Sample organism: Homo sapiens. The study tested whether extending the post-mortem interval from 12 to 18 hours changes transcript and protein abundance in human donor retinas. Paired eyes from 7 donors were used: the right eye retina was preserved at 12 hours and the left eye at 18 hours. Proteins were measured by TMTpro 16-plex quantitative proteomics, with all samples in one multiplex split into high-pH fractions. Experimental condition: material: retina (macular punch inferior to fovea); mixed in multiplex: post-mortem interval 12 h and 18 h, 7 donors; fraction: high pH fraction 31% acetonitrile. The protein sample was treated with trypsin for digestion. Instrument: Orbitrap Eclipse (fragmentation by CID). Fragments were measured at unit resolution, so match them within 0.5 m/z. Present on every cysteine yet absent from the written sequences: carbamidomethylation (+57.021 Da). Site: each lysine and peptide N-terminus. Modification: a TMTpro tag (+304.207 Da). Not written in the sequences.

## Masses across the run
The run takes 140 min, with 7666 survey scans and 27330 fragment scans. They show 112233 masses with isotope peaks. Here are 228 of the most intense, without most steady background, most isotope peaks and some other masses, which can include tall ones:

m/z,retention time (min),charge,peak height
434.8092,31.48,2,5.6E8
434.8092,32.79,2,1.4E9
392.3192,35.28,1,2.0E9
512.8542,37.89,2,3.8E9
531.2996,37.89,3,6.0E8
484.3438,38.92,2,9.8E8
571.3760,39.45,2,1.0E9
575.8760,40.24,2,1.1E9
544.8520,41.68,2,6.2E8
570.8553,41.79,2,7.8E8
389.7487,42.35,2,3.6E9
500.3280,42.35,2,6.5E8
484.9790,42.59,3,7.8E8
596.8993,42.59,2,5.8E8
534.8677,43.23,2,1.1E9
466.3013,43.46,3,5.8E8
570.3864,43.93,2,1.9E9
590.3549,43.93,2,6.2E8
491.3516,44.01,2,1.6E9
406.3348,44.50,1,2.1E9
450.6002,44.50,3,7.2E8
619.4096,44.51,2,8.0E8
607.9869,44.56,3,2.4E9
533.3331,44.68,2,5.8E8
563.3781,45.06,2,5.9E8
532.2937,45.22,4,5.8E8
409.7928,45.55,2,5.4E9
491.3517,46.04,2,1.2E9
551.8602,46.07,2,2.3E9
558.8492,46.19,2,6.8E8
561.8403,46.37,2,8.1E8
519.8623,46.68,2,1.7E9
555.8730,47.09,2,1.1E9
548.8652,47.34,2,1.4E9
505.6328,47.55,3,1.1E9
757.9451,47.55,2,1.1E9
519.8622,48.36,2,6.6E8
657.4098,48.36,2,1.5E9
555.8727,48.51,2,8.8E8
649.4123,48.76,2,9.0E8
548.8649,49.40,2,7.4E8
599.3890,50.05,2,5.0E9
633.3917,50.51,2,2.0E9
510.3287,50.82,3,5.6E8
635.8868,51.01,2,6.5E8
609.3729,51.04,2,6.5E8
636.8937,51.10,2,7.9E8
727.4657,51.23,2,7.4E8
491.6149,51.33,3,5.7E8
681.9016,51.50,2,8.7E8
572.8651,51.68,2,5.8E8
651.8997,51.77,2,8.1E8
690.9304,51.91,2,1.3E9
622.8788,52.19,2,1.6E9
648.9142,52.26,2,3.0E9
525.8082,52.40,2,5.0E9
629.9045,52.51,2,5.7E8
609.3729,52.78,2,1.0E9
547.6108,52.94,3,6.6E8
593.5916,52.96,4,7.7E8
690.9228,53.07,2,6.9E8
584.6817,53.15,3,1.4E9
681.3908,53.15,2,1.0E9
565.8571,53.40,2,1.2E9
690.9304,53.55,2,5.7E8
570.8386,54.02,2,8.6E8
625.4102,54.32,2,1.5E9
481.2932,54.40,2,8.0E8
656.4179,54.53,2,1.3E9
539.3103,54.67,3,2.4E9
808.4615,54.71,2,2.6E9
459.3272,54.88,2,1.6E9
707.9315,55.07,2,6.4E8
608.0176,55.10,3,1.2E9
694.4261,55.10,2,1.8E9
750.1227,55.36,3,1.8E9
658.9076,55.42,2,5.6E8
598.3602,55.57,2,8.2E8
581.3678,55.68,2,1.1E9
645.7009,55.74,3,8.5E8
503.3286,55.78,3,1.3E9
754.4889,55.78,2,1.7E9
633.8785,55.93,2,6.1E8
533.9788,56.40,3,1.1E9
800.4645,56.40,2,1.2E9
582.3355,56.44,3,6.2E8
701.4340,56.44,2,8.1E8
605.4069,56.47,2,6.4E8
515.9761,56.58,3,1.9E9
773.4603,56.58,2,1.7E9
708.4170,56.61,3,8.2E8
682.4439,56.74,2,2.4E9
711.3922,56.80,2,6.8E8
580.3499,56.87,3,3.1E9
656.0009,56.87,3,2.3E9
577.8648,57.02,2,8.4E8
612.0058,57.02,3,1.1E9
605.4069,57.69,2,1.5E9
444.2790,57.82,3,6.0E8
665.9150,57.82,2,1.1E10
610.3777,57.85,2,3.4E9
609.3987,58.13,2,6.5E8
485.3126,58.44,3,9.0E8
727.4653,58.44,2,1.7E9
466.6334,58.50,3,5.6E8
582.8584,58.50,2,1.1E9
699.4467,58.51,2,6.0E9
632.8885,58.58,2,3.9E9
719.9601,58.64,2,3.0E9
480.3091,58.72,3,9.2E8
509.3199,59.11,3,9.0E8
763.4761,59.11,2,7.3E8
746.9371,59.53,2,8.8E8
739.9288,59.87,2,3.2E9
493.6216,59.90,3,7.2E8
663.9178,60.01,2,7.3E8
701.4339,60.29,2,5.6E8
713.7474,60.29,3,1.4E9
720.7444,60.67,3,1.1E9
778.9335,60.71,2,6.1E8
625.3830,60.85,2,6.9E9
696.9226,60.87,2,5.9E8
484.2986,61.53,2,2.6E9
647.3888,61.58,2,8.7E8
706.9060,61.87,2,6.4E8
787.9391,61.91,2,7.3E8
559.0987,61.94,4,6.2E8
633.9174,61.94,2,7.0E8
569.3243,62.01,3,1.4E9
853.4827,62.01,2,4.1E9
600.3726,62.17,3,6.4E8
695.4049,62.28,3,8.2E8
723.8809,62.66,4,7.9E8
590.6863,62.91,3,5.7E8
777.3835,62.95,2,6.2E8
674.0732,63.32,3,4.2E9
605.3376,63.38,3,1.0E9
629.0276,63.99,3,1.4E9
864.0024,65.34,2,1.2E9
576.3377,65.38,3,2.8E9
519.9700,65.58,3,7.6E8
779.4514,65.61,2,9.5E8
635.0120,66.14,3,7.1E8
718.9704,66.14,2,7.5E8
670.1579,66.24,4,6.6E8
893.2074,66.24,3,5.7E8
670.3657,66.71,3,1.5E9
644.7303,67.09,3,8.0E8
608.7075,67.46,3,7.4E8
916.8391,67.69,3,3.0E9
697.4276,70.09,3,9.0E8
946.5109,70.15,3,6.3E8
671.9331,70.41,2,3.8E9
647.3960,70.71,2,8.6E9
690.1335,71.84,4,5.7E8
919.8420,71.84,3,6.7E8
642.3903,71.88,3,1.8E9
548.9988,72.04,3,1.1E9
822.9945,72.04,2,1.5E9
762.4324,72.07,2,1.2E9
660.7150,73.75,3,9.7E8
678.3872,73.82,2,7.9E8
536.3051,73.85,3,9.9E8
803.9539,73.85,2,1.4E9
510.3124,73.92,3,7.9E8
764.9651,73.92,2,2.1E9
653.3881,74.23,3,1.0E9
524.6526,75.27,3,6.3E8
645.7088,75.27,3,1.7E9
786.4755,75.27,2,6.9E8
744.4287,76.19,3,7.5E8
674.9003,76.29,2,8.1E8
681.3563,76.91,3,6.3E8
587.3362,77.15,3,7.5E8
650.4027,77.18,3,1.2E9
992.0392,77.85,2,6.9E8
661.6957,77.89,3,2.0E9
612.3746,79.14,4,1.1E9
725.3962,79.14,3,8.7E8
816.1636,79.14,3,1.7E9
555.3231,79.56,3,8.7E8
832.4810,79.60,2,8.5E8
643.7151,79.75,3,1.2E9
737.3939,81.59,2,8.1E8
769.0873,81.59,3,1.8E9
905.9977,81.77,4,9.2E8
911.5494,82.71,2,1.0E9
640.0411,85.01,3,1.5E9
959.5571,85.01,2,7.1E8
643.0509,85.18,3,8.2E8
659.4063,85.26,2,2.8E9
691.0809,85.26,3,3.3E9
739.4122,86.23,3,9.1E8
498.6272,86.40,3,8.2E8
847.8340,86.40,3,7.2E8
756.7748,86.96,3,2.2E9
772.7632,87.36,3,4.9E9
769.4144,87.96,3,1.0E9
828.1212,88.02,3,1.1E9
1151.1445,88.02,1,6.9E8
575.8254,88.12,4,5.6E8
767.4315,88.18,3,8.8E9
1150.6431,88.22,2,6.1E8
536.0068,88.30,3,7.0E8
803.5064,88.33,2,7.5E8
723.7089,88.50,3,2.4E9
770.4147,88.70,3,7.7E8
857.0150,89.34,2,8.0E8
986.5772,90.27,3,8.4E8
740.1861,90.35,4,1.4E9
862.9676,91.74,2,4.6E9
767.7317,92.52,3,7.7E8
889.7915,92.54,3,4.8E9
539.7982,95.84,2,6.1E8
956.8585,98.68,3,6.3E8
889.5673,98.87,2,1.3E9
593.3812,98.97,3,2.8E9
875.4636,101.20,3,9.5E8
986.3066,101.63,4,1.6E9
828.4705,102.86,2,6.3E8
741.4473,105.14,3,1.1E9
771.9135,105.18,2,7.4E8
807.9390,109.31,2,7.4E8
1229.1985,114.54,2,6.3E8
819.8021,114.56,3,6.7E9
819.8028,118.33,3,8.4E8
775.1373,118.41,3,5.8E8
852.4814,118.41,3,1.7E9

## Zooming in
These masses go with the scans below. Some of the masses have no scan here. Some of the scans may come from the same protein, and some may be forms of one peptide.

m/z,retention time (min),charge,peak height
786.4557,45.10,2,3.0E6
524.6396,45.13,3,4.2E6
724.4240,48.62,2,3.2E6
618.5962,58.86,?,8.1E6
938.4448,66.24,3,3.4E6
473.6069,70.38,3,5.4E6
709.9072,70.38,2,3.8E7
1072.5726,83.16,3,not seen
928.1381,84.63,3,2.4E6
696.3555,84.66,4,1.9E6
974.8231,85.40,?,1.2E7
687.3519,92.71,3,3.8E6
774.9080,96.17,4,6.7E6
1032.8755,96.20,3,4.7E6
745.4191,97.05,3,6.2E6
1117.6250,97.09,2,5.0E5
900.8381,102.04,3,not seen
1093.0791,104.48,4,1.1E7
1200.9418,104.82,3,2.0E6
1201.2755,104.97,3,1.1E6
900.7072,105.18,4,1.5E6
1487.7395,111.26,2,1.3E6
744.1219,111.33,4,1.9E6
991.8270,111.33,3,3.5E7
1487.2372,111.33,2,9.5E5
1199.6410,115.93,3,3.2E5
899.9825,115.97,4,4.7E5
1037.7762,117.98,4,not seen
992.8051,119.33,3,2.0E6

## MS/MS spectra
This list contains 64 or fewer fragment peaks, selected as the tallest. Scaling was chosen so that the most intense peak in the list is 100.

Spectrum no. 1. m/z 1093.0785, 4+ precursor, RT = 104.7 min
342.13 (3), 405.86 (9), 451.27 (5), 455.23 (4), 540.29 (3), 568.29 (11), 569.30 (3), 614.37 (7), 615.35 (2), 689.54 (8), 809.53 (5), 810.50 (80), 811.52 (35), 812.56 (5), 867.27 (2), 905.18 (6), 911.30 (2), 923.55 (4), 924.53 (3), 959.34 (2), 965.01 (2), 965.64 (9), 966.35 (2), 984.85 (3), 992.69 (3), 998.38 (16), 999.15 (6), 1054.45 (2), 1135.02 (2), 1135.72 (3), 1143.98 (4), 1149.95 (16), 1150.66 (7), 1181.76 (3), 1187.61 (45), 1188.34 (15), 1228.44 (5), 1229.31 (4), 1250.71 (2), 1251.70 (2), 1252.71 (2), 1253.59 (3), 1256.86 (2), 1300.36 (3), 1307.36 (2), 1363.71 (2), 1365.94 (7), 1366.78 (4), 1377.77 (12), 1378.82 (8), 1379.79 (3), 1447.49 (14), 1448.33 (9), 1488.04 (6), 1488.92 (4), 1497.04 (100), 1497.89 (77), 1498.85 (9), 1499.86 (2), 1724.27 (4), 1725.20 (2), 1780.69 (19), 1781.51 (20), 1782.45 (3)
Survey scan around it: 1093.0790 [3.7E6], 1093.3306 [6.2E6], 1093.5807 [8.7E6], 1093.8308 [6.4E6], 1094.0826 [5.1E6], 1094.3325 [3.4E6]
Suggested sequence: LVYVCDPVLGDKWDGEGSMYVPEDLLPVYK
Confidence: 0.99
Matched peaks: 405.86 y4^2+; 451.27 y1; 614.37 y2; 615.35 y2 isotope; 689.54 y9^2+; 810.50 y4; 811.52 y4 isotope; 923.55 y5; 924.53 y5 isotope; 1054.45 b6; 1135.02 b14^2+; 1228.44 b16^2+; 1250.71 b8; 1256.86 b17^2+; 1300.36 b18^2+; 1363.71 b9; 1365.94 b19^2+; 1377.77 y9; 1378.82 y9 isotope; 1447.49 b20^2+; 1497.04 b21^2+; 1780.69 b26^2+

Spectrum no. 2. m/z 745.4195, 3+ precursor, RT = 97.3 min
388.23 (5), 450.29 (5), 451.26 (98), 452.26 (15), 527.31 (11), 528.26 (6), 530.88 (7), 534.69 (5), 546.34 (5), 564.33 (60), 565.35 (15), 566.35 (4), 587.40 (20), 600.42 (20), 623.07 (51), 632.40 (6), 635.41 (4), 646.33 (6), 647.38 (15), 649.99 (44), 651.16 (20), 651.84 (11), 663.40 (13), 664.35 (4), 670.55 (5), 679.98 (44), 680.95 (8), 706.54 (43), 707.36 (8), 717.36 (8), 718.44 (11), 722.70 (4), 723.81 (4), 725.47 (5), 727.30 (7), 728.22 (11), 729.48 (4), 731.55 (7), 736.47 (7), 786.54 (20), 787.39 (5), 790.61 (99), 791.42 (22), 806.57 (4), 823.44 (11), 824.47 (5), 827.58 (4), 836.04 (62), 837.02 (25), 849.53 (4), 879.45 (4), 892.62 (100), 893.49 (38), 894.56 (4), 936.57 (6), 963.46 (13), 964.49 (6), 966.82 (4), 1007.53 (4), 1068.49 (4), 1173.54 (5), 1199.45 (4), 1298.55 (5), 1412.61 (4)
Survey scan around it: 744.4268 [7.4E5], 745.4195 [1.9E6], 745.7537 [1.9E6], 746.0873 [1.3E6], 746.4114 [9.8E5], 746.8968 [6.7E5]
Suggested sequence: DIGYSDIMVLCVLK
Confidence: 0.90
Matched peaks: 451.26 y1; 452.26 y1 isotope; 534.69 b7^2+; 546.34 y2-H2O; 564.33 y2; 565.35 y2 isotope; 600.42 b8^2+; 646.33 y3-NH3; 649.99 b9^2+; 663.40 y3; 664.35 y3 isotope; 706.54 b10^2+; 786.54 b11^2+; 823.44 y4; 824.47 y4 isotope; 836.04 b12^2+; 892.62 b13^2+; 936.57 y5; 1068.49 b7; 1199.45 b8; 1298.55 b9

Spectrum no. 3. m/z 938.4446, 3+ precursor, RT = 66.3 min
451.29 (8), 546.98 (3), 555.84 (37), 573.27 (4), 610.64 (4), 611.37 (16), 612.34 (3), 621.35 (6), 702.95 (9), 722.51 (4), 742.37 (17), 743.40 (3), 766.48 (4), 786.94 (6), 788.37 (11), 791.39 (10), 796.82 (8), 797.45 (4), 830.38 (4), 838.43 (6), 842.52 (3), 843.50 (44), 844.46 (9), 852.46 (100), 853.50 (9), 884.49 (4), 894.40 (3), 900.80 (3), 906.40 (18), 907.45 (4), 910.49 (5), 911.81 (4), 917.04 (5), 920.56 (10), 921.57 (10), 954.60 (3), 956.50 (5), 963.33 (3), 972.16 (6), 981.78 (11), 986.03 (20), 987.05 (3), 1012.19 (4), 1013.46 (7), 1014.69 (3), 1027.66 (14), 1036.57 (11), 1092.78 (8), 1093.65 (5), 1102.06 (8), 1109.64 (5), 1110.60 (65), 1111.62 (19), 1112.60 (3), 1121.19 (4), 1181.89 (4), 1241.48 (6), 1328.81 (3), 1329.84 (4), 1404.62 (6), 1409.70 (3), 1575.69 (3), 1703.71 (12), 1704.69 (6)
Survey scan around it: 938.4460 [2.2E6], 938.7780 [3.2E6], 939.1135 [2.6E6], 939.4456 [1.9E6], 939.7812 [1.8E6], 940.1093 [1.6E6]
Suggested sequence: MHSMN(deam)GFMYGNQPGLTMCK
Confidence: 0.98
Matched peaks: 451.29 y1; 555.84 b7^2+ or y7^2+; 573.27 b2; 611.37 y2; 612.34 y2 isotope; 621.35 b8^2+; 702.95 b9^2+; 742.37 y3; 743.40 y3 isotope; 786.94 y11^2+; 788.37 b11^2+; 791.39 b4; 843.50 y4; 844.46 y4 isotope; 852.46 b12^2+ or y12^2+; 900.80 b13^2+; 906.40 b5; 907.45 b5 isotope; 917.04 y13-H2O^2+; 920.56 b14-H2O^2+; 954.60 y14^2+; 956.50 y5; 963.33 b6; 986.03 b15^2+; 1012.19 y15^2+; 1013.46 y6; 1027.66 b16-H2O^2+; 1036.57 b16^2+; 1102.06 b17^2+; 1110.60 y7; 1111.62 y7 isotope; 1121.19 y17^2+; 1181.89 b18^2+; 1241.48 b8; 1404.62 b9; 1409.70 y10; 1575.69 b11; 1703.71 b12; 1704.69 b12 isotope

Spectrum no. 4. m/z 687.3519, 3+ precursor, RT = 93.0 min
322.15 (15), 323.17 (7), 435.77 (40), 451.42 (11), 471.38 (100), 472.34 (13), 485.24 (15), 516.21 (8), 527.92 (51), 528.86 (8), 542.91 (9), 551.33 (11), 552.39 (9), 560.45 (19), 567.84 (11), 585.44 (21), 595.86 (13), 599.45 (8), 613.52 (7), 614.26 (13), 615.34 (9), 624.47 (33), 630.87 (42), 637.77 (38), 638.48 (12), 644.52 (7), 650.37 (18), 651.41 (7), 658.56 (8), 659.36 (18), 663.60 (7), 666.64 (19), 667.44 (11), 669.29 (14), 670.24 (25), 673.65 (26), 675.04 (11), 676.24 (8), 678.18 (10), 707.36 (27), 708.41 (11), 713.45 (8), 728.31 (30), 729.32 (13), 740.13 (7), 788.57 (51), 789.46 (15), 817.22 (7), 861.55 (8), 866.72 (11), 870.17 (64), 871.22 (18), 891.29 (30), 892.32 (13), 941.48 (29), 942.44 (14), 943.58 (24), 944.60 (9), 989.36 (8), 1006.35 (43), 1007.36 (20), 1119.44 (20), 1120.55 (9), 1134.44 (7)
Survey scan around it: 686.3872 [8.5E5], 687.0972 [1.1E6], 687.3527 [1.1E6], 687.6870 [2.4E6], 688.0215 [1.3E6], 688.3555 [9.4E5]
Suggested sequence: FVVGYALDYNEYFR
Confidence: 0.99
Matched peaks: 322.15 y2; 435.77 b5^2+; 471.38 b6^2+; 485.24 y3; 527.92 b7^2+; 551.33 b2; 560.45 y8^2+; 585.44 b8^2+; 595.86 y9^2+; 614.26 y4; 650.37 b3; 651.41 b3 isotope; 707.36 b4; 708.41 b4 isotope; 728.31 y5; 729.32 y5 isotope; 788.57 b11^2+; 870.17 b12^2+; 891.29 y6; 892.32 y6 isotope; 941.48 b6; 942.44 b6 isotope; 943.58 b13^2+; 989.36 y7-NH3; 1006.35 y7; 1007.36 y7 isotope; 1119.44 y8; 1120.55 y8 isotope

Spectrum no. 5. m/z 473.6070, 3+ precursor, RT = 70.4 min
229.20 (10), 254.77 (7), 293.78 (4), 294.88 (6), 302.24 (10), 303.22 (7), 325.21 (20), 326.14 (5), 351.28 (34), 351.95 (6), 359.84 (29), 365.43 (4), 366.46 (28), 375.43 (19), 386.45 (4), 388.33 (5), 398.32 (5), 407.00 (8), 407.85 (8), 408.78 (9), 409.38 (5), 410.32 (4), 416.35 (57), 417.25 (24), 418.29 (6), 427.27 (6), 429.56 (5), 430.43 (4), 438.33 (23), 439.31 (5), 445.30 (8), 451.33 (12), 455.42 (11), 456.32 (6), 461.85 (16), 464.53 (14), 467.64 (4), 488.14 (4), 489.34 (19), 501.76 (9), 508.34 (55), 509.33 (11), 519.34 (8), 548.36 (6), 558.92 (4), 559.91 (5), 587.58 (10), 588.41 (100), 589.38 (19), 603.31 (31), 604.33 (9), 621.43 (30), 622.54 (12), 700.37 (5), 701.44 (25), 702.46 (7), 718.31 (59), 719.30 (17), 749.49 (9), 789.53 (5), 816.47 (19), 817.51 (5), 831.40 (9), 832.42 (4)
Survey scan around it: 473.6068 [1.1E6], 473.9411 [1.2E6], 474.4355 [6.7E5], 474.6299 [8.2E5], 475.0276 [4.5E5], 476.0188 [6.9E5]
Suggested sequence: LAVLDWNQR
Confidence: 0.99
Matched peaks: 302.24 y4^2+; 351.28 b4^2+; 359.84 y5^2+; 408.78 b5^2+; 416.35 y6^2+; 417.25 y3; 489.34 b2; 558.92 b7^2+; 588.41 b3; 589.38 b3 isotope; 603.31 y4; 604.33 y4 isotope; 701.44 b4; 702.46 b4 isotope; 718.31 y5; 719.30 y5 isotope; 816.47 b5; 817.51 b5 isotope; 831.40 y6; 832.42 y6 isotope

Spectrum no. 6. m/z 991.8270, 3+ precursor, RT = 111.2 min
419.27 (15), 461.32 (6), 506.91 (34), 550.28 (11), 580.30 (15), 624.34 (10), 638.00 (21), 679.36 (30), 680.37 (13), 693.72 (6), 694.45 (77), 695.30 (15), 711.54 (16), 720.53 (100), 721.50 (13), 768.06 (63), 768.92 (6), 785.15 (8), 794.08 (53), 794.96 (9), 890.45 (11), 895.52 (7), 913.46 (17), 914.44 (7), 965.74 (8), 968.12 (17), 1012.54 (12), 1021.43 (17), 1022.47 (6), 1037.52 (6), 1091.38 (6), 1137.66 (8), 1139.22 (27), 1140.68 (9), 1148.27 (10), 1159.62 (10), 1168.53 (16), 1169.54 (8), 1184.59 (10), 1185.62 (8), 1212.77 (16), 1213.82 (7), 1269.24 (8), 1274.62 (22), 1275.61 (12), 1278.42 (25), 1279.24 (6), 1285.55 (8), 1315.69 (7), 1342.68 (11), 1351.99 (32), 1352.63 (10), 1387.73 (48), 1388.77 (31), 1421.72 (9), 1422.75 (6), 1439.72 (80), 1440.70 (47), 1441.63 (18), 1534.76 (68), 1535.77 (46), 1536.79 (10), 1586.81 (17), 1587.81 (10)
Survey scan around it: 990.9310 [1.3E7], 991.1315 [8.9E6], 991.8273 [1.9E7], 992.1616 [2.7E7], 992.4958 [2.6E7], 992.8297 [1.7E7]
Suggested sequence: GVYSSDVFDIFPGTYQTLEMFPR
Confidence: 0.99
Matched peaks: 419.27 y3; 461.32 b2; 506.91 b7^2+; 550.28 y4; 580.30 b8^2+; 624.34 b3; 638.00 b9^2+; 679.36 y5; 680.37 y5 isotope; 711.54 b4 or y12-H2O^2+; 720.53 y12^2+; 768.06 b11^2+; 785.15 y13-H2O^2+; 794.08 y13^2+; 913.46 b6; 914.44 b6 isotope; 968.12 b15-H2O^2+; 1012.54 b7; 1021.43 y8; 1022.47 y8 isotope; 1139.22 b18-H2O^2+; 1148.27 b18^2+; 1159.62 b8; 1184.59 y9; 1185.62 y9 isotope; 1212.77 b19^2+; 1269.24 b20-H2O^2+; 1274.62 b9; 1275.61 b9 isotope; 1278.42 b20^2+; 1285.55 y10; 1342.68 y11; 1351.99 b21^2+; 1387.73 b10; 1388.77 b10 isotope; 1421.72 y12-H2O; 1422.75 y12-H2O isotope; 1439.72 y12; 1440.70 y12 isotope; 1534.76 b11; 1535.77 b11 isotope; 1586.81 y13; 1587.81 y13 isotope

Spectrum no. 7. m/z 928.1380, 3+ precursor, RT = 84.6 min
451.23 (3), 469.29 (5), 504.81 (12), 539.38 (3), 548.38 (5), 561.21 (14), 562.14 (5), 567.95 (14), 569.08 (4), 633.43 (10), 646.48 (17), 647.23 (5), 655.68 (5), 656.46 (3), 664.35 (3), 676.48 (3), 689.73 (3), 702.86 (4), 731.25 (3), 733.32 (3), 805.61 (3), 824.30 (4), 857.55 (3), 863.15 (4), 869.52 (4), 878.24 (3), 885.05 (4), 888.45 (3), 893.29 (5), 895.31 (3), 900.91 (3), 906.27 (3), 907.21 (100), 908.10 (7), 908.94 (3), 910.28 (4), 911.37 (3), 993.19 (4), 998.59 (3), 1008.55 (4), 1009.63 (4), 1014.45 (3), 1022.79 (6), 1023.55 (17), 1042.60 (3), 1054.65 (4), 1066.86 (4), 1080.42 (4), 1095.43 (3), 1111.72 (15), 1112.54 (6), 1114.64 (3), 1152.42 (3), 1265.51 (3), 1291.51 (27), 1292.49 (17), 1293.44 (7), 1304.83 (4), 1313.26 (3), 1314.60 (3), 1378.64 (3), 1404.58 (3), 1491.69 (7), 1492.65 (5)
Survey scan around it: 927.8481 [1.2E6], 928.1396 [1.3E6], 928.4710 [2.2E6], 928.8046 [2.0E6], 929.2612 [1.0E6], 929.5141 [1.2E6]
Suggested sequence: VMECLASGILLPGGPGLHDPCER
Confidence: 0.99
Matched peaks: 504.81 b6^2+; 561.21 y4; 562.14 y4 isotope; 633.43 b9^2+; 646.48 y12^2+; 664.35 b3; 702.86 y13^2+; 824.30 b4; 1008.55 b6; 1080.42 y9; 1095.43 b7; 1111.72 b19^2+; 1152.42 b8; 1265.51 b9; 1291.51 y12; 1292.49 y12 isotope; 1304.83 b22^2+; 1378.64 b10; 1404.58 y13; 1491.69 b11; 1492.65 b11 isotope

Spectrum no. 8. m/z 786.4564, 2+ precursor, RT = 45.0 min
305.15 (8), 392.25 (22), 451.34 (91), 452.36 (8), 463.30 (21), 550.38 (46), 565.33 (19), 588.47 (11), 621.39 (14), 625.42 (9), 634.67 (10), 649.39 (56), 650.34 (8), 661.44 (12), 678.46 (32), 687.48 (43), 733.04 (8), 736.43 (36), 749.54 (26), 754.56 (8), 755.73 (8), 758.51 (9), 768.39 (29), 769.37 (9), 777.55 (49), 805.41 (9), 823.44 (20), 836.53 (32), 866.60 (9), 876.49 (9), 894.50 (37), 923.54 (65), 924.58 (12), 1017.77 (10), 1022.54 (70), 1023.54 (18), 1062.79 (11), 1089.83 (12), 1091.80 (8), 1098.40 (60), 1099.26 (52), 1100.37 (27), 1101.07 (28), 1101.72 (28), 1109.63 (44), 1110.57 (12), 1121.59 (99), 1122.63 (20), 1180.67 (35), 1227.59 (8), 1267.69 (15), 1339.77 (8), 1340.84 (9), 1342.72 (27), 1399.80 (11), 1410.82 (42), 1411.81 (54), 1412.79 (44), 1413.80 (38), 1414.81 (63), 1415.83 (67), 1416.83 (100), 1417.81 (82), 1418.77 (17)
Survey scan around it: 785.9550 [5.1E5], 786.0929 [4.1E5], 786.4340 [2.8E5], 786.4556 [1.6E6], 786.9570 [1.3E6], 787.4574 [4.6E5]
Suggested sequence: SAWSSAQVK
Confidence: 0.99
Matched peaks: 392.25 b1; 451.34 y1; 452.36 y1 isotope; 463.30 b2; 550.38 y2; 621.39 a3; 649.39 b3; 650.34 b3 isotope; 661.44 y3-NH3; 678.46 y3; 736.43 b4; 749.54 y4; 777.55 parent-H2O^2+; 805.41 b5-H2O; 823.44 b5; 836.53 y5; 876.49 b6-H2O; 894.50 b6; 923.54 y6; 924.58 y6 isotope; 1022.54 b7; 1023.54 b7 isotope; 1091.80 y7-H2O; 1109.63 y7; 1110.57 y7 isotope; 1121.59 b8; 1122.63 b8 isotope; 1180.67 y8

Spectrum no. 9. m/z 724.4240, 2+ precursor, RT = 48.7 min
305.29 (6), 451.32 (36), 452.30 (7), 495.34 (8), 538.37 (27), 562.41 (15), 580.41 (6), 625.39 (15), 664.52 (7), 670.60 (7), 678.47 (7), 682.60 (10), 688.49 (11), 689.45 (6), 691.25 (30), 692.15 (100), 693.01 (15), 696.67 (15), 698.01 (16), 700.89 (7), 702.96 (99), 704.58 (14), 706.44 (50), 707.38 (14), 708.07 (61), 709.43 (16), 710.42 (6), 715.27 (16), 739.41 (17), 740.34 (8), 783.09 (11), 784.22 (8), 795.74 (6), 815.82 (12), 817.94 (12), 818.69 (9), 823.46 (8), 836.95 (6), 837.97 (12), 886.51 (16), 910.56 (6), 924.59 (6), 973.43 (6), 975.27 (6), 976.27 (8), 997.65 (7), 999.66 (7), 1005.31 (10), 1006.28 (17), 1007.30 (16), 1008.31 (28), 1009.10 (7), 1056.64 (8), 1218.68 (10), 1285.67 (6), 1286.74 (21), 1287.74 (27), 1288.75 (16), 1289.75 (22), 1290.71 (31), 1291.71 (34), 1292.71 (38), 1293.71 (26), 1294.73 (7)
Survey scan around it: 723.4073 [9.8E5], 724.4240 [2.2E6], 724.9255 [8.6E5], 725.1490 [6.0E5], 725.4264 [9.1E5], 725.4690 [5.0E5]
Suggested sequence: SGLFGGSSK
Confidence: 0.99
Matched peaks: 451.32 y1; 452.30 y1 isotope; 538.37 y2; 562.41 b3; 625.39 y3; 664.52 y4-H2O; 709.43 b4; 710.42 b4 isotope; 715.27 parent-H2O^2+; 739.41 y5; 740.34 y5 isotope; 823.46 b6; 886.51 y6; 910.56 b7; 997.65 b8; 999.66 y7; 1056.64 y8

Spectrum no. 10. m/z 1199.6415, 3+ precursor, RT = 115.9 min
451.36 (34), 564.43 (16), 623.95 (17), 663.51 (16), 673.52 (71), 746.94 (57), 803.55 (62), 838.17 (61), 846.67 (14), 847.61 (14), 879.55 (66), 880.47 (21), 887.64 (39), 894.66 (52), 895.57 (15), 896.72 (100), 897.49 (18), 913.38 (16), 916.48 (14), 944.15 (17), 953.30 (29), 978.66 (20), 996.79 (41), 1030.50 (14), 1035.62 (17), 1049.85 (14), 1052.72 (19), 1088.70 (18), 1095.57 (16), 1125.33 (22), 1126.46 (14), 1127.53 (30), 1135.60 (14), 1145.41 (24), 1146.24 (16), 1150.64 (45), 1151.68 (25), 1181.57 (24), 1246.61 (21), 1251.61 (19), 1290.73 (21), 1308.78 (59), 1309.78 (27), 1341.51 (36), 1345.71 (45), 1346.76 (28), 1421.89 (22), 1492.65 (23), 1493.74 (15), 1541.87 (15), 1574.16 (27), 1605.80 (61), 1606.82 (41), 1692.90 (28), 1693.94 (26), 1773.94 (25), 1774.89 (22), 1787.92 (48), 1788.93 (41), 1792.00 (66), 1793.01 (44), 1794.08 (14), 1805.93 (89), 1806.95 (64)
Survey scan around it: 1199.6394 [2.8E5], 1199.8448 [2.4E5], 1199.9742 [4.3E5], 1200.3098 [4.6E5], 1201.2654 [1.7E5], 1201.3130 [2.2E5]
Suggested sequence: GYYDINSEVFLSLPCILGTN(deam)GVSEVIK
Confidence: 0.98
Matched peaks: 451.36 y1; 564.43 y2; 623.95 b8^2+; 663.51 y3; 673.52 b9^2+; 803.55 b4 or b11^2+; 879.55 y5; 880.47 y5 isotope; 894.66 b13-H2O^2+; 896.72 y14^2+; 916.48 b5; 944.15 y15-H2O^2+; 953.30 y15^2+; 978.66 y6; 996.79 y16^2+; 1030.50 b6; 1035.62 y7; 1088.70 b16^2+; 1145.41 b17^2+; 1150.64 y8; 1151.68 y8 isotope; 1246.61 b8; 1251.61 y9; 1290.73 y10-H2O; 1308.78 y10; 1309.78 y10 isotope; 1341.51 y22^2+; 1345.71 b9; 1346.76 b9 isotope; 1421.89 y11; 1492.65 b10; 1493.74 b10 isotope; 1574.16 b26^2+; 1605.80 b11; 1606.82 b11 isotope; 1692.90 b12; 1693.94 b12 isotope; 1773.94 y14-H2O; 1774.89 y14-H2O isotope; 1787.92 b13-H2O; 1788.93 b13-H2O isotope; 1792.00 y14; 1793.01 y14 isotope; 1805.93 b13; 1806.95 b13 isotope

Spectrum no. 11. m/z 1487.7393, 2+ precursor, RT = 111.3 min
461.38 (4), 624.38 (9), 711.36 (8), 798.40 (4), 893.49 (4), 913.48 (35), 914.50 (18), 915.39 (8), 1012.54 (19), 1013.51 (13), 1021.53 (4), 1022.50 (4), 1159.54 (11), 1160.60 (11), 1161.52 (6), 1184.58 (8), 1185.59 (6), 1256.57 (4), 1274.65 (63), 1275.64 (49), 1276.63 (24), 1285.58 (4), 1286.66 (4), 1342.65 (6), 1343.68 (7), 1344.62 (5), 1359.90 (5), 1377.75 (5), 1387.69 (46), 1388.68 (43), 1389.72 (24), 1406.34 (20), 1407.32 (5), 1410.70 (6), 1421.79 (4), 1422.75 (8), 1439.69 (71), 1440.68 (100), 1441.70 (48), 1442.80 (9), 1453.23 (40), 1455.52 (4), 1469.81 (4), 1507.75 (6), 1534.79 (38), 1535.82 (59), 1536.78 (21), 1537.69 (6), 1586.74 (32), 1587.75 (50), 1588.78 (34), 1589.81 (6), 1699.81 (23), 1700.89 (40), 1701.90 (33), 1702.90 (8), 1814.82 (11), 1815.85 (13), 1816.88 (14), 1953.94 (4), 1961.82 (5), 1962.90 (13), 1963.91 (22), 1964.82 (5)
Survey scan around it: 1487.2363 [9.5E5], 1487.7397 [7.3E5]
Suggested sequence: GVYSSDVFDIFPGTYQTLEMFPR via the M+1 peak
Confidence: 0.99
Matched peaks: 461.38 b2; 624.38 b3; 711.36 b4; 798.40 b5; 893.49 y7; 913.48 b6; 914.50 b6 isotope; 1012.54 b7; 1013.51 b7 isotope; 1021.53 y8; 1159.54 b8; 1184.58 y9; 1185.59 y9 isotope; 1256.57 b9-H2O; 1274.65 b9; 1275.64 b9 isotope; 1285.58 y10; 1342.65 y11; 1387.69 b10; 1388.68 b10 isotope; 1421.79 y12-H2O; 1422.75 y12-NH3; 1439.69 y12; 1534.79 b11; 1586.74 y13; 1699.81 y14; 1814.82 y15; 1815.85 y15 isotope; 1961.82 y16

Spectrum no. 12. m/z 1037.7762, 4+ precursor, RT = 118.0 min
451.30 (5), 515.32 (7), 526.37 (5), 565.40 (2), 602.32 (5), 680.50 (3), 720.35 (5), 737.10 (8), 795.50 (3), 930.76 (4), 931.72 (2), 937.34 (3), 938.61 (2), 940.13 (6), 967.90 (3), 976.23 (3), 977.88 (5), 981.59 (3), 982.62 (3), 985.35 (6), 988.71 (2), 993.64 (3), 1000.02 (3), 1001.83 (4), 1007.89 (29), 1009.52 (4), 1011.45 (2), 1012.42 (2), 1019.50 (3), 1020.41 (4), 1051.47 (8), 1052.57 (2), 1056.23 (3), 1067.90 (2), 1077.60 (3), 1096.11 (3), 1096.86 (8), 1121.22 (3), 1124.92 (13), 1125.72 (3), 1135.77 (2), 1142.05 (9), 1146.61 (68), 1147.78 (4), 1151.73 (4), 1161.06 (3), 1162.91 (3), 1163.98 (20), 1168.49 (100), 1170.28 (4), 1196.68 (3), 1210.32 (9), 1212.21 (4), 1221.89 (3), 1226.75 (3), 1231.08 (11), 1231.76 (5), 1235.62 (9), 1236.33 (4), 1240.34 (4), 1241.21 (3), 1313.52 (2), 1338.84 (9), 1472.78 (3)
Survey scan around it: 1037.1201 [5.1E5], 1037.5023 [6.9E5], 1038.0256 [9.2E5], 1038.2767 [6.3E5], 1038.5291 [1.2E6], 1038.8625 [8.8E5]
Suggested sequence: N(deam)NWPPLPSNFPVGPCFYQDFSVDIPVEFQK
Confidence: 0.30
Alternatives: NN(deam)WPPLPSNFPVGPCFYQDFSVDIPVEFQK 0.30
The site of the modification is ambiguous.
Matched peaks for the first candidate: 451.30 y1; 720.35 b3; 1009.52 b6-H2O; 1051.47 y6; 1052.57 y6 isotope; 1146.61 y7-H2O or b17^2+; 1163.98 y16^2+; 1212.21 y17^2+; 1338.84 y20^2+; 1472.78 b10

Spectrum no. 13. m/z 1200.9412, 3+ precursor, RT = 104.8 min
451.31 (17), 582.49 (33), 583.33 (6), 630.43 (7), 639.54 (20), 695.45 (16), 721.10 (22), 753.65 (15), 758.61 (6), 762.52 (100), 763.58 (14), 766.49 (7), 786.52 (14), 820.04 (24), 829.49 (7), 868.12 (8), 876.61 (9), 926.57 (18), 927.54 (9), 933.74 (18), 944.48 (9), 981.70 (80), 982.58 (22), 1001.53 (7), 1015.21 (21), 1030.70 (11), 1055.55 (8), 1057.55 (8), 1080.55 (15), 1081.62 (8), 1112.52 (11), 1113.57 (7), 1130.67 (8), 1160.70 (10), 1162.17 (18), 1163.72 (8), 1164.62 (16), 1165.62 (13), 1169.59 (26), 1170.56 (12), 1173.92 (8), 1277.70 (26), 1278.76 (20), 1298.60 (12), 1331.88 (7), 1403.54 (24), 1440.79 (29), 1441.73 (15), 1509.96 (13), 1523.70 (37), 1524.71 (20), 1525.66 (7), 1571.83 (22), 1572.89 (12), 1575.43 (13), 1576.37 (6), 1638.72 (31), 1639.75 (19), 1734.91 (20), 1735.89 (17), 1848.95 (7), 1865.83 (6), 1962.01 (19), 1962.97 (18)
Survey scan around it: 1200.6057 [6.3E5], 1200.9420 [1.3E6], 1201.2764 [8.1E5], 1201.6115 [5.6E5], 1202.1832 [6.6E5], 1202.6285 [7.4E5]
Suggested sequence: LLVGAADGYLYMYNLDPQEGGECALMK via the M+1 peak
Confidence: 0.99
Matched peaks: 451.31 y1; 582.49 y2; 583.33 y2 isotope; 630.43 b3; 639.54 b10^2+; 695.45 y3; 721.10 b11^2+; 758.61 b5; 762.52 y11^2+; 766.49 y4; 786.52 b12^2+; 820.04 y12^2+; 829.49 b6; 868.12 b13^2+; 876.61 y13^2+; 926.57 y5 or b7-H2O; 933.74 y14^2+; 944.48 b7; 981.70 b15^2+; 1001.53 b8; 1015.21 y15^2+; 1055.55 y6; 1080.55 y16^2+; 1112.52 y7; 1113.57 y7 isotope; 1162.17 y17^2+; 1164.62 b9; 1165.62 b9 isotope; 1169.59 y8; 1170.56 y8 isotope; 1277.70 b10; 1278.76 b10 isotope; 1298.60 y9; 1440.79 b11; 1441.73 b11 isotope; 1509.96 b25^2+; 1523.70 y11; 1524.71 y11 isotope; 1571.83 b12; 1572.89 b12 isotope; 1575.43 b26^2+; 1638.72 y12; 1639.75 y12 isotope; 1734.91 b13; 1735.89 b13 isotope; 1848.95 b14; 1865.83 y14; 1962.01 b15; 1962.97 b15 isotope

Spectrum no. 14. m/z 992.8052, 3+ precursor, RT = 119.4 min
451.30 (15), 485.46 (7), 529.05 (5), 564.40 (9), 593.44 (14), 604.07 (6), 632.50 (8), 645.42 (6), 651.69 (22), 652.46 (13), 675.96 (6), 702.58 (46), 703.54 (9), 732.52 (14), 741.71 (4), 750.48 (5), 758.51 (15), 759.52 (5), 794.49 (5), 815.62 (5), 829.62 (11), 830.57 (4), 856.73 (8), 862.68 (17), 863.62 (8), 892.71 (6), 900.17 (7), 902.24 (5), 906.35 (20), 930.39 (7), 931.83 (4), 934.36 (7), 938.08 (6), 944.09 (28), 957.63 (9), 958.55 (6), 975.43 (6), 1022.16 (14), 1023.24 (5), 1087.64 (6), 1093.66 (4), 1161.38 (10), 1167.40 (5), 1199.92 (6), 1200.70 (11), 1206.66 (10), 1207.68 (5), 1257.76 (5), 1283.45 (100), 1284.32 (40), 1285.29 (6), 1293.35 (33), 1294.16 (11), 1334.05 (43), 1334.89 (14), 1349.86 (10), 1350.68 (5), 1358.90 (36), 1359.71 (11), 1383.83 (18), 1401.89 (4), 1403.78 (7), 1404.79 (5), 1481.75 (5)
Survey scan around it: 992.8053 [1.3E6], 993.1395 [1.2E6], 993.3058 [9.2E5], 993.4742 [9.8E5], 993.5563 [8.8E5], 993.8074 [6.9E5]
Suggested sequence: STGSILDDIGSMFDDLADQLDAMLE
Confidence: 0.90
Matched peaks: 732.52 b5-H2O or b12-H2O^2+; 750.48 b5; 934.36 y8; 1022.16 b17^2+; 1093.66 b8; 1206.66 b9; 1207.68 b9 isotope; 1257.76 b21^2+; 1293.35 b22^2+; 1349.86 b23-H2O^2+; 1358.90 b23^2+; 1481.75 b12

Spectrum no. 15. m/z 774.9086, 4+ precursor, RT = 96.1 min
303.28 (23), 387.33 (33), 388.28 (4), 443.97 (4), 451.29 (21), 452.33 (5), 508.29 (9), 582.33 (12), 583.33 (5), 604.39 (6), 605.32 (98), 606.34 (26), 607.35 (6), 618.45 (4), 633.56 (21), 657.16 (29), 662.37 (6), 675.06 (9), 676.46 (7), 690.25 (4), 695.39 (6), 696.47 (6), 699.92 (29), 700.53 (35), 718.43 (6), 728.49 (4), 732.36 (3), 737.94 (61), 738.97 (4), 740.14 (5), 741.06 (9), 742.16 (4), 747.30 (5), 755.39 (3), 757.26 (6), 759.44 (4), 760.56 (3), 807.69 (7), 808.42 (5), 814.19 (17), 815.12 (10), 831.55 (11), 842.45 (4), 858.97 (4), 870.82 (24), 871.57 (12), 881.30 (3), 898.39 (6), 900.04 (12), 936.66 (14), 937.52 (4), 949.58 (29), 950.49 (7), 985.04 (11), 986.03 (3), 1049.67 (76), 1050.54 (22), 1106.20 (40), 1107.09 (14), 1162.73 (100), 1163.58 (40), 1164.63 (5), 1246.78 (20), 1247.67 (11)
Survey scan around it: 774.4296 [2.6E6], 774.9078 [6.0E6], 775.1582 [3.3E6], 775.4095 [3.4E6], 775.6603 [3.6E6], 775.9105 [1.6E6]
Suggested sequence: ADGFGDNPFYHCLVAEILPAPGK
Confidence: 0.99
Matched peaks: 303.28 y3^2+; 387.33 y5^2+; 443.97 y6^2+; 451.29 y1; 452.33 y1 isotope; 508.29 y2; 605.32 y3; 606.34 y3 isotope; 676.46 y4; 695.39 b4; 900.04 b13^2+; 936.66 y14^2+; 949.58 b14^2+; 985.04 b15^2+; 1049.67 b16^2+; 1106.20 b17^2+; 1162.73 b18^2+; 1246.78 b20^2+

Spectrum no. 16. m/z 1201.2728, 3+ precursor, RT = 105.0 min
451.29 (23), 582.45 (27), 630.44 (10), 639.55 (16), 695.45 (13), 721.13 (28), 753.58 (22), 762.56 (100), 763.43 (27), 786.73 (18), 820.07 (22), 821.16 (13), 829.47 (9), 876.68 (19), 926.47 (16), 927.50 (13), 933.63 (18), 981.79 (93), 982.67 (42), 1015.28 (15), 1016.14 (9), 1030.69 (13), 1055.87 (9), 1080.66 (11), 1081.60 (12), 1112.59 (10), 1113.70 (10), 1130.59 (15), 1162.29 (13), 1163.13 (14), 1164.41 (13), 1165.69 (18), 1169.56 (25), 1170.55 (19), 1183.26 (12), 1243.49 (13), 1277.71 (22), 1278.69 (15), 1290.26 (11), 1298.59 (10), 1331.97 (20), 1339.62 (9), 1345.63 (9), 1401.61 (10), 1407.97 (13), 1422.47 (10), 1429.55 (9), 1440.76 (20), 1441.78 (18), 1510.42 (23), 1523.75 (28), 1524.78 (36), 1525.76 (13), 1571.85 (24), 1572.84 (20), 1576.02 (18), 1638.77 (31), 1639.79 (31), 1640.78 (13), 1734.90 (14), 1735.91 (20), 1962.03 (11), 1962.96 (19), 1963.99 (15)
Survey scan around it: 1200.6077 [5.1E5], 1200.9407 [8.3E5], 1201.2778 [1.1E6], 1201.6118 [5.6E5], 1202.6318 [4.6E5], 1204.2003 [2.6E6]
Suggested sequence: LLVGAADGYLYMYNLDPQEGGECALMK via the M+2 peak
Confidence: 0.50
Alternatives: LLVGAADGYLYMYNLDPQ(deam)EGGECALMK via the M+1 peak 0.35; LLVGAADGYLYMYN(deam)LDPQEGGECALMK via the M+1 peak 0.15
A deamidated peptide is hard to tell from a heavier isotope of the unmodified one.
Matched peaks for the first candidate: 451.29 y1; 582.45 y2; 630.44 b3; 639.55 b10^2+; 695.45 y3; 762.56 y11^2+; 820.07 y12^2+; 829.47 b6; 876.68 y13^2+; 926.47 y5; 933.63 y14^2+; 981.79 b15^2+; 1015.28 y15^2+; 1080.66 y16^2+; 1112.59 y7; 1162.29 y17^2+; 1169.56 y8; 1170.55 y8 isotope; 1277.71 b10; 1278.69 b10 isotope; 1298.59 y9; 1440.76 b11; 1441.78 b11 isotope; 1523.75 y11; 1571.85 b12; 1572.84 b12 isotope; 1638.77 y12; 1639.79 y12 isotope; 1734.90 b13; 1962.03 b15

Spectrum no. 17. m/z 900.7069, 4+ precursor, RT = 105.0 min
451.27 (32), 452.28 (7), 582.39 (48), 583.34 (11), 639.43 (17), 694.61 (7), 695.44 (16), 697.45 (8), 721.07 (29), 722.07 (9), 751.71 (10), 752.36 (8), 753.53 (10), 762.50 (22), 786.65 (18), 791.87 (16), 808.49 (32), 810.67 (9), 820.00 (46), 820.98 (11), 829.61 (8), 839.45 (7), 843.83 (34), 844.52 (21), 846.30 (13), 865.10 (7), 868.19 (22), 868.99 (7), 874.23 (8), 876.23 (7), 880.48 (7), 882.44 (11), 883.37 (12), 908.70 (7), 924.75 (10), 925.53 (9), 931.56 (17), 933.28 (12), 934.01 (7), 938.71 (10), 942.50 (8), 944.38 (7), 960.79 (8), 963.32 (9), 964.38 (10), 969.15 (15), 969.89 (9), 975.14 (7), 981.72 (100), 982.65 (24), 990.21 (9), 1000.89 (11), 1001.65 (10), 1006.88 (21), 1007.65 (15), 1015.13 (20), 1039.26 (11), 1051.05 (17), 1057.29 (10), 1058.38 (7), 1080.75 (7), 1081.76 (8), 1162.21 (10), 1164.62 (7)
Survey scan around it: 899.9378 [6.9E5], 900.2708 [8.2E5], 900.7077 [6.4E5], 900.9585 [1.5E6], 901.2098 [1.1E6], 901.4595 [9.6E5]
Suggested sequence: LLVGAADGYLYMYNLDPQEGGECALMK
Confidence: 0.99
Matched peaks: 451.27 y1; 452.28 y1 isotope; 582.39 y2; 583.34 y2 isotope; 695.44 y3; 762.50 y11^2+; 820.00 y12^2+; 829.61 b6; 868.19 b13^2+; 944.38 b7; 981.72 b15^2+; 1015.13 y15^2+; 1039.26 b16^2+; 1080.75 y16^2+; 1162.21 y17^2+; 1164.62 b9

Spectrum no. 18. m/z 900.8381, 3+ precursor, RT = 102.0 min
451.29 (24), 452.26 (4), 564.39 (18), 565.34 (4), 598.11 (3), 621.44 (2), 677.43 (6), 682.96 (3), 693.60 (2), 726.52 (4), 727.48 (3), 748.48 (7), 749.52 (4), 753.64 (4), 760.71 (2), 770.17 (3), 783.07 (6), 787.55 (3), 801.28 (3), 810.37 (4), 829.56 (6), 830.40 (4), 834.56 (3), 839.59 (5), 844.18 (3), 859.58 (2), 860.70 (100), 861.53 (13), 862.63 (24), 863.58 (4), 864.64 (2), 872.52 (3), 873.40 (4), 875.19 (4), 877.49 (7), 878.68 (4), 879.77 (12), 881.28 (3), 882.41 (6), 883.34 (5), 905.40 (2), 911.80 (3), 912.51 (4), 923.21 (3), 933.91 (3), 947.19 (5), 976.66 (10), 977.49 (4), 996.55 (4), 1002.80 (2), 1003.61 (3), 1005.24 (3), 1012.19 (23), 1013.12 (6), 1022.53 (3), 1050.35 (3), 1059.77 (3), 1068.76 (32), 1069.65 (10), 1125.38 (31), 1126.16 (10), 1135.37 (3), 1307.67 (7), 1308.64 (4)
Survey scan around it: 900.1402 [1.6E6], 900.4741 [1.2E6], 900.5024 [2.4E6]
Suggested sequence: TALMLACEIGSSNAVEALIK via the M+1 peak
Confidence: 0.99
Matched peaks: 451.29 y1; 452.26 y1 isotope; 564.39 y2; 565.34 y2 isotope; 677.43 y3; 748.48 y4; 749.52 y4 isotope; 834.56 b5; 862.63 b14^2+; 976.66 y6 or b16^2+; 1012.19 b17^2+; 1068.76 b18^2+; 1125.38 b19^2+; 1307.67 b9; 1308.64 b9 isotope

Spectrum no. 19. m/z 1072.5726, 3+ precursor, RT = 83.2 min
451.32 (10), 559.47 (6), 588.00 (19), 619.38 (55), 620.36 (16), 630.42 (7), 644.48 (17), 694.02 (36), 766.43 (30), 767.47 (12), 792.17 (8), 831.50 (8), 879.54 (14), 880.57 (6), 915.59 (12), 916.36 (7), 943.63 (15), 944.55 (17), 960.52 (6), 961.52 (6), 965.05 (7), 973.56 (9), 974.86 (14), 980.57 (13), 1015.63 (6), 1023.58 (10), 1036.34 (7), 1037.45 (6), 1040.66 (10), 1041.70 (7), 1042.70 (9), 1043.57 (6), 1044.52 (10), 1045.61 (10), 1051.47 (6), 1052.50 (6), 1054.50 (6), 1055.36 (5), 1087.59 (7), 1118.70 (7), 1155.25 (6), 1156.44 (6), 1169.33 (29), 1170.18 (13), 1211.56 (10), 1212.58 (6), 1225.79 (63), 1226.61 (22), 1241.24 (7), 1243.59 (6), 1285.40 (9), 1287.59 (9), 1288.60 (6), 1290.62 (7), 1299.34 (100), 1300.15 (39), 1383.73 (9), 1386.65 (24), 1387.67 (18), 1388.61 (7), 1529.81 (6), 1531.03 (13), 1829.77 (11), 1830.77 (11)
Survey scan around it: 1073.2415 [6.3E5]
Suggested sequence: QFASLEHGIVPVTSDCQYLFPAK
Confidence: 0.99
Matched peaks: 451.32 y1; 559.47 b7^2+; 588.00 b8^2+; 619.38 y3; 620.36 y3 isotope; 644.48 b9^2+; 694.02 b10^2+; 766.43 y4; 767.47 y4 isotope; 792.17 b12^2+; 879.54 y5; 880.57 y5 isotope; 915.59 y13^2+; 943.63 b15^2+; 965.05 y14^2+; 980.57 b6; 1023.58 b16^2+; 1042.70 y6; 1043.57 y6 isotope; 1087.59 b17^2+; 1118.70 y17^2+; 1169.33 b18^2+; 1225.79 b19^2+; 1287.59 b9; 1288.60 b9 isotope; 1299.34 b20^2+; 1386.65 b10; 1387.67 b10 isotope; 1829.77 y13; 1830.77 y13 isotope

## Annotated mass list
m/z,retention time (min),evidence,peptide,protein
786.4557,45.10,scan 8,SAWSSAQVK,NCEH1
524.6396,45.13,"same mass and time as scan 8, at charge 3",SAWSSAQVK,NCEH1
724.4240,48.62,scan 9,SGLFGGSSK,NAPA
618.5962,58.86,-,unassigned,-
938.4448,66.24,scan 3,MHSMN(deam)GFMYGNQPGLTMCK,CP
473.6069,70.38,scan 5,LAVLDWNQR,SAT2
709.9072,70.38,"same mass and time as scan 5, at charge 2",LAVLDWNQR,SAT2
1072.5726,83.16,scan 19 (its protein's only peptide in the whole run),QFASLEHGIVPVTSDCQYLFPAK,THOC5 (rests on one peptide)
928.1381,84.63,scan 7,VMECLASGILLPGGPGLHDPCER,STRBP
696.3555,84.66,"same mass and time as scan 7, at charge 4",VMECLASGILLPGGPGLHDPCER,STRBP
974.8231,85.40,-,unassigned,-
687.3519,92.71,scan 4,FVVGYALDYNEYFR,PRTFDC1 (or a close relative)
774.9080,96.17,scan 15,ADGFGDNPFYHCLVAEILPAPGK,SAT2
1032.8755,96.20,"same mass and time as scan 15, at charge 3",ADGFGDNPFYHCLVAEILPAPGK,SAT2
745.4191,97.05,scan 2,DIGYSDIMVLCVLK,PRTFDC1
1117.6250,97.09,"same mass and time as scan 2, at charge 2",DIGYSDIMVLCVLK,PRTFDC1
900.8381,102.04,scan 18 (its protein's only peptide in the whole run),TALMLACEIGSSNAVEALIK via the M+1 peak,RAI14 (rests on one peptide)
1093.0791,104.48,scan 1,LVYVCDPVLGDKWDGEGSMYVPEDLLPVYK,PDXK
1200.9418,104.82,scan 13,LLVGAADGYLYMYNLDPQEGGECALMK via the M+1 peak,WIPI2
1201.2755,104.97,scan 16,LLVGAADGYLYMYNLDPQEGGECALMK via the M+2 peak (uncertain),WIPI2
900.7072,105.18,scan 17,LLVGAADGYLYMYNLDPQEGGECALMK,WIPI2
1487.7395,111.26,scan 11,GVYSSDVFDIFPGTYQTLEMFPR via the M+1 peak,CP
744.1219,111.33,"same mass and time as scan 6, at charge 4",GVYSSDVFDIFPGTYQTLEMFPR,CP
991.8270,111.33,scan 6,GVYSSDVFDIFPGTYQTLEMFPR,CP
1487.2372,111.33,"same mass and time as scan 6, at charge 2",GVYSSDVFDIFPGTYQTLEMFPR,CP
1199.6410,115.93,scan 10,GYYDINSEVFLSLPCILGTN(deam)GVSEVIK,UEVLD
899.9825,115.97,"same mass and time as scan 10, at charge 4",GYYDINSEVFLSLPCILGTN(deam)GVSEVIK,UEVLD
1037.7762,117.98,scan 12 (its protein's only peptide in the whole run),N(deam)NWPPLPSNFPVGPCFYQDFSVDIPVEFQK (only a guess),"SCAMP1, if the peptide is right (rests on one peptide)"
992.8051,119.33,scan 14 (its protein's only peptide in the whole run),STGSILDDIGSMFDDLADQLDAMLE,CASKIN1 (rests on one peptide)

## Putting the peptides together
- Scans 2 and 4: 2 peptides of Phosphoribosyltransferase domain-containing protein 1 (PRTFDC1, Q9NRG1). These scans cover residues 63-76 and 194-207 of its 225 residues. 1 of the peptides could also come from a close relative.
- Scans 3, 6 and 11: 2 peptides of Ceruloplasmin (CP, P00450). These scans cover residues 620-638 and 1009-1031 of its 1065 residues.
- Scans 5 and 15: 2 peptides of Thialysine N-epsilon-acetyltransferase (SAT2, Q96F10). These scans cover residues 43-65 and 127-135 of its 170 residues.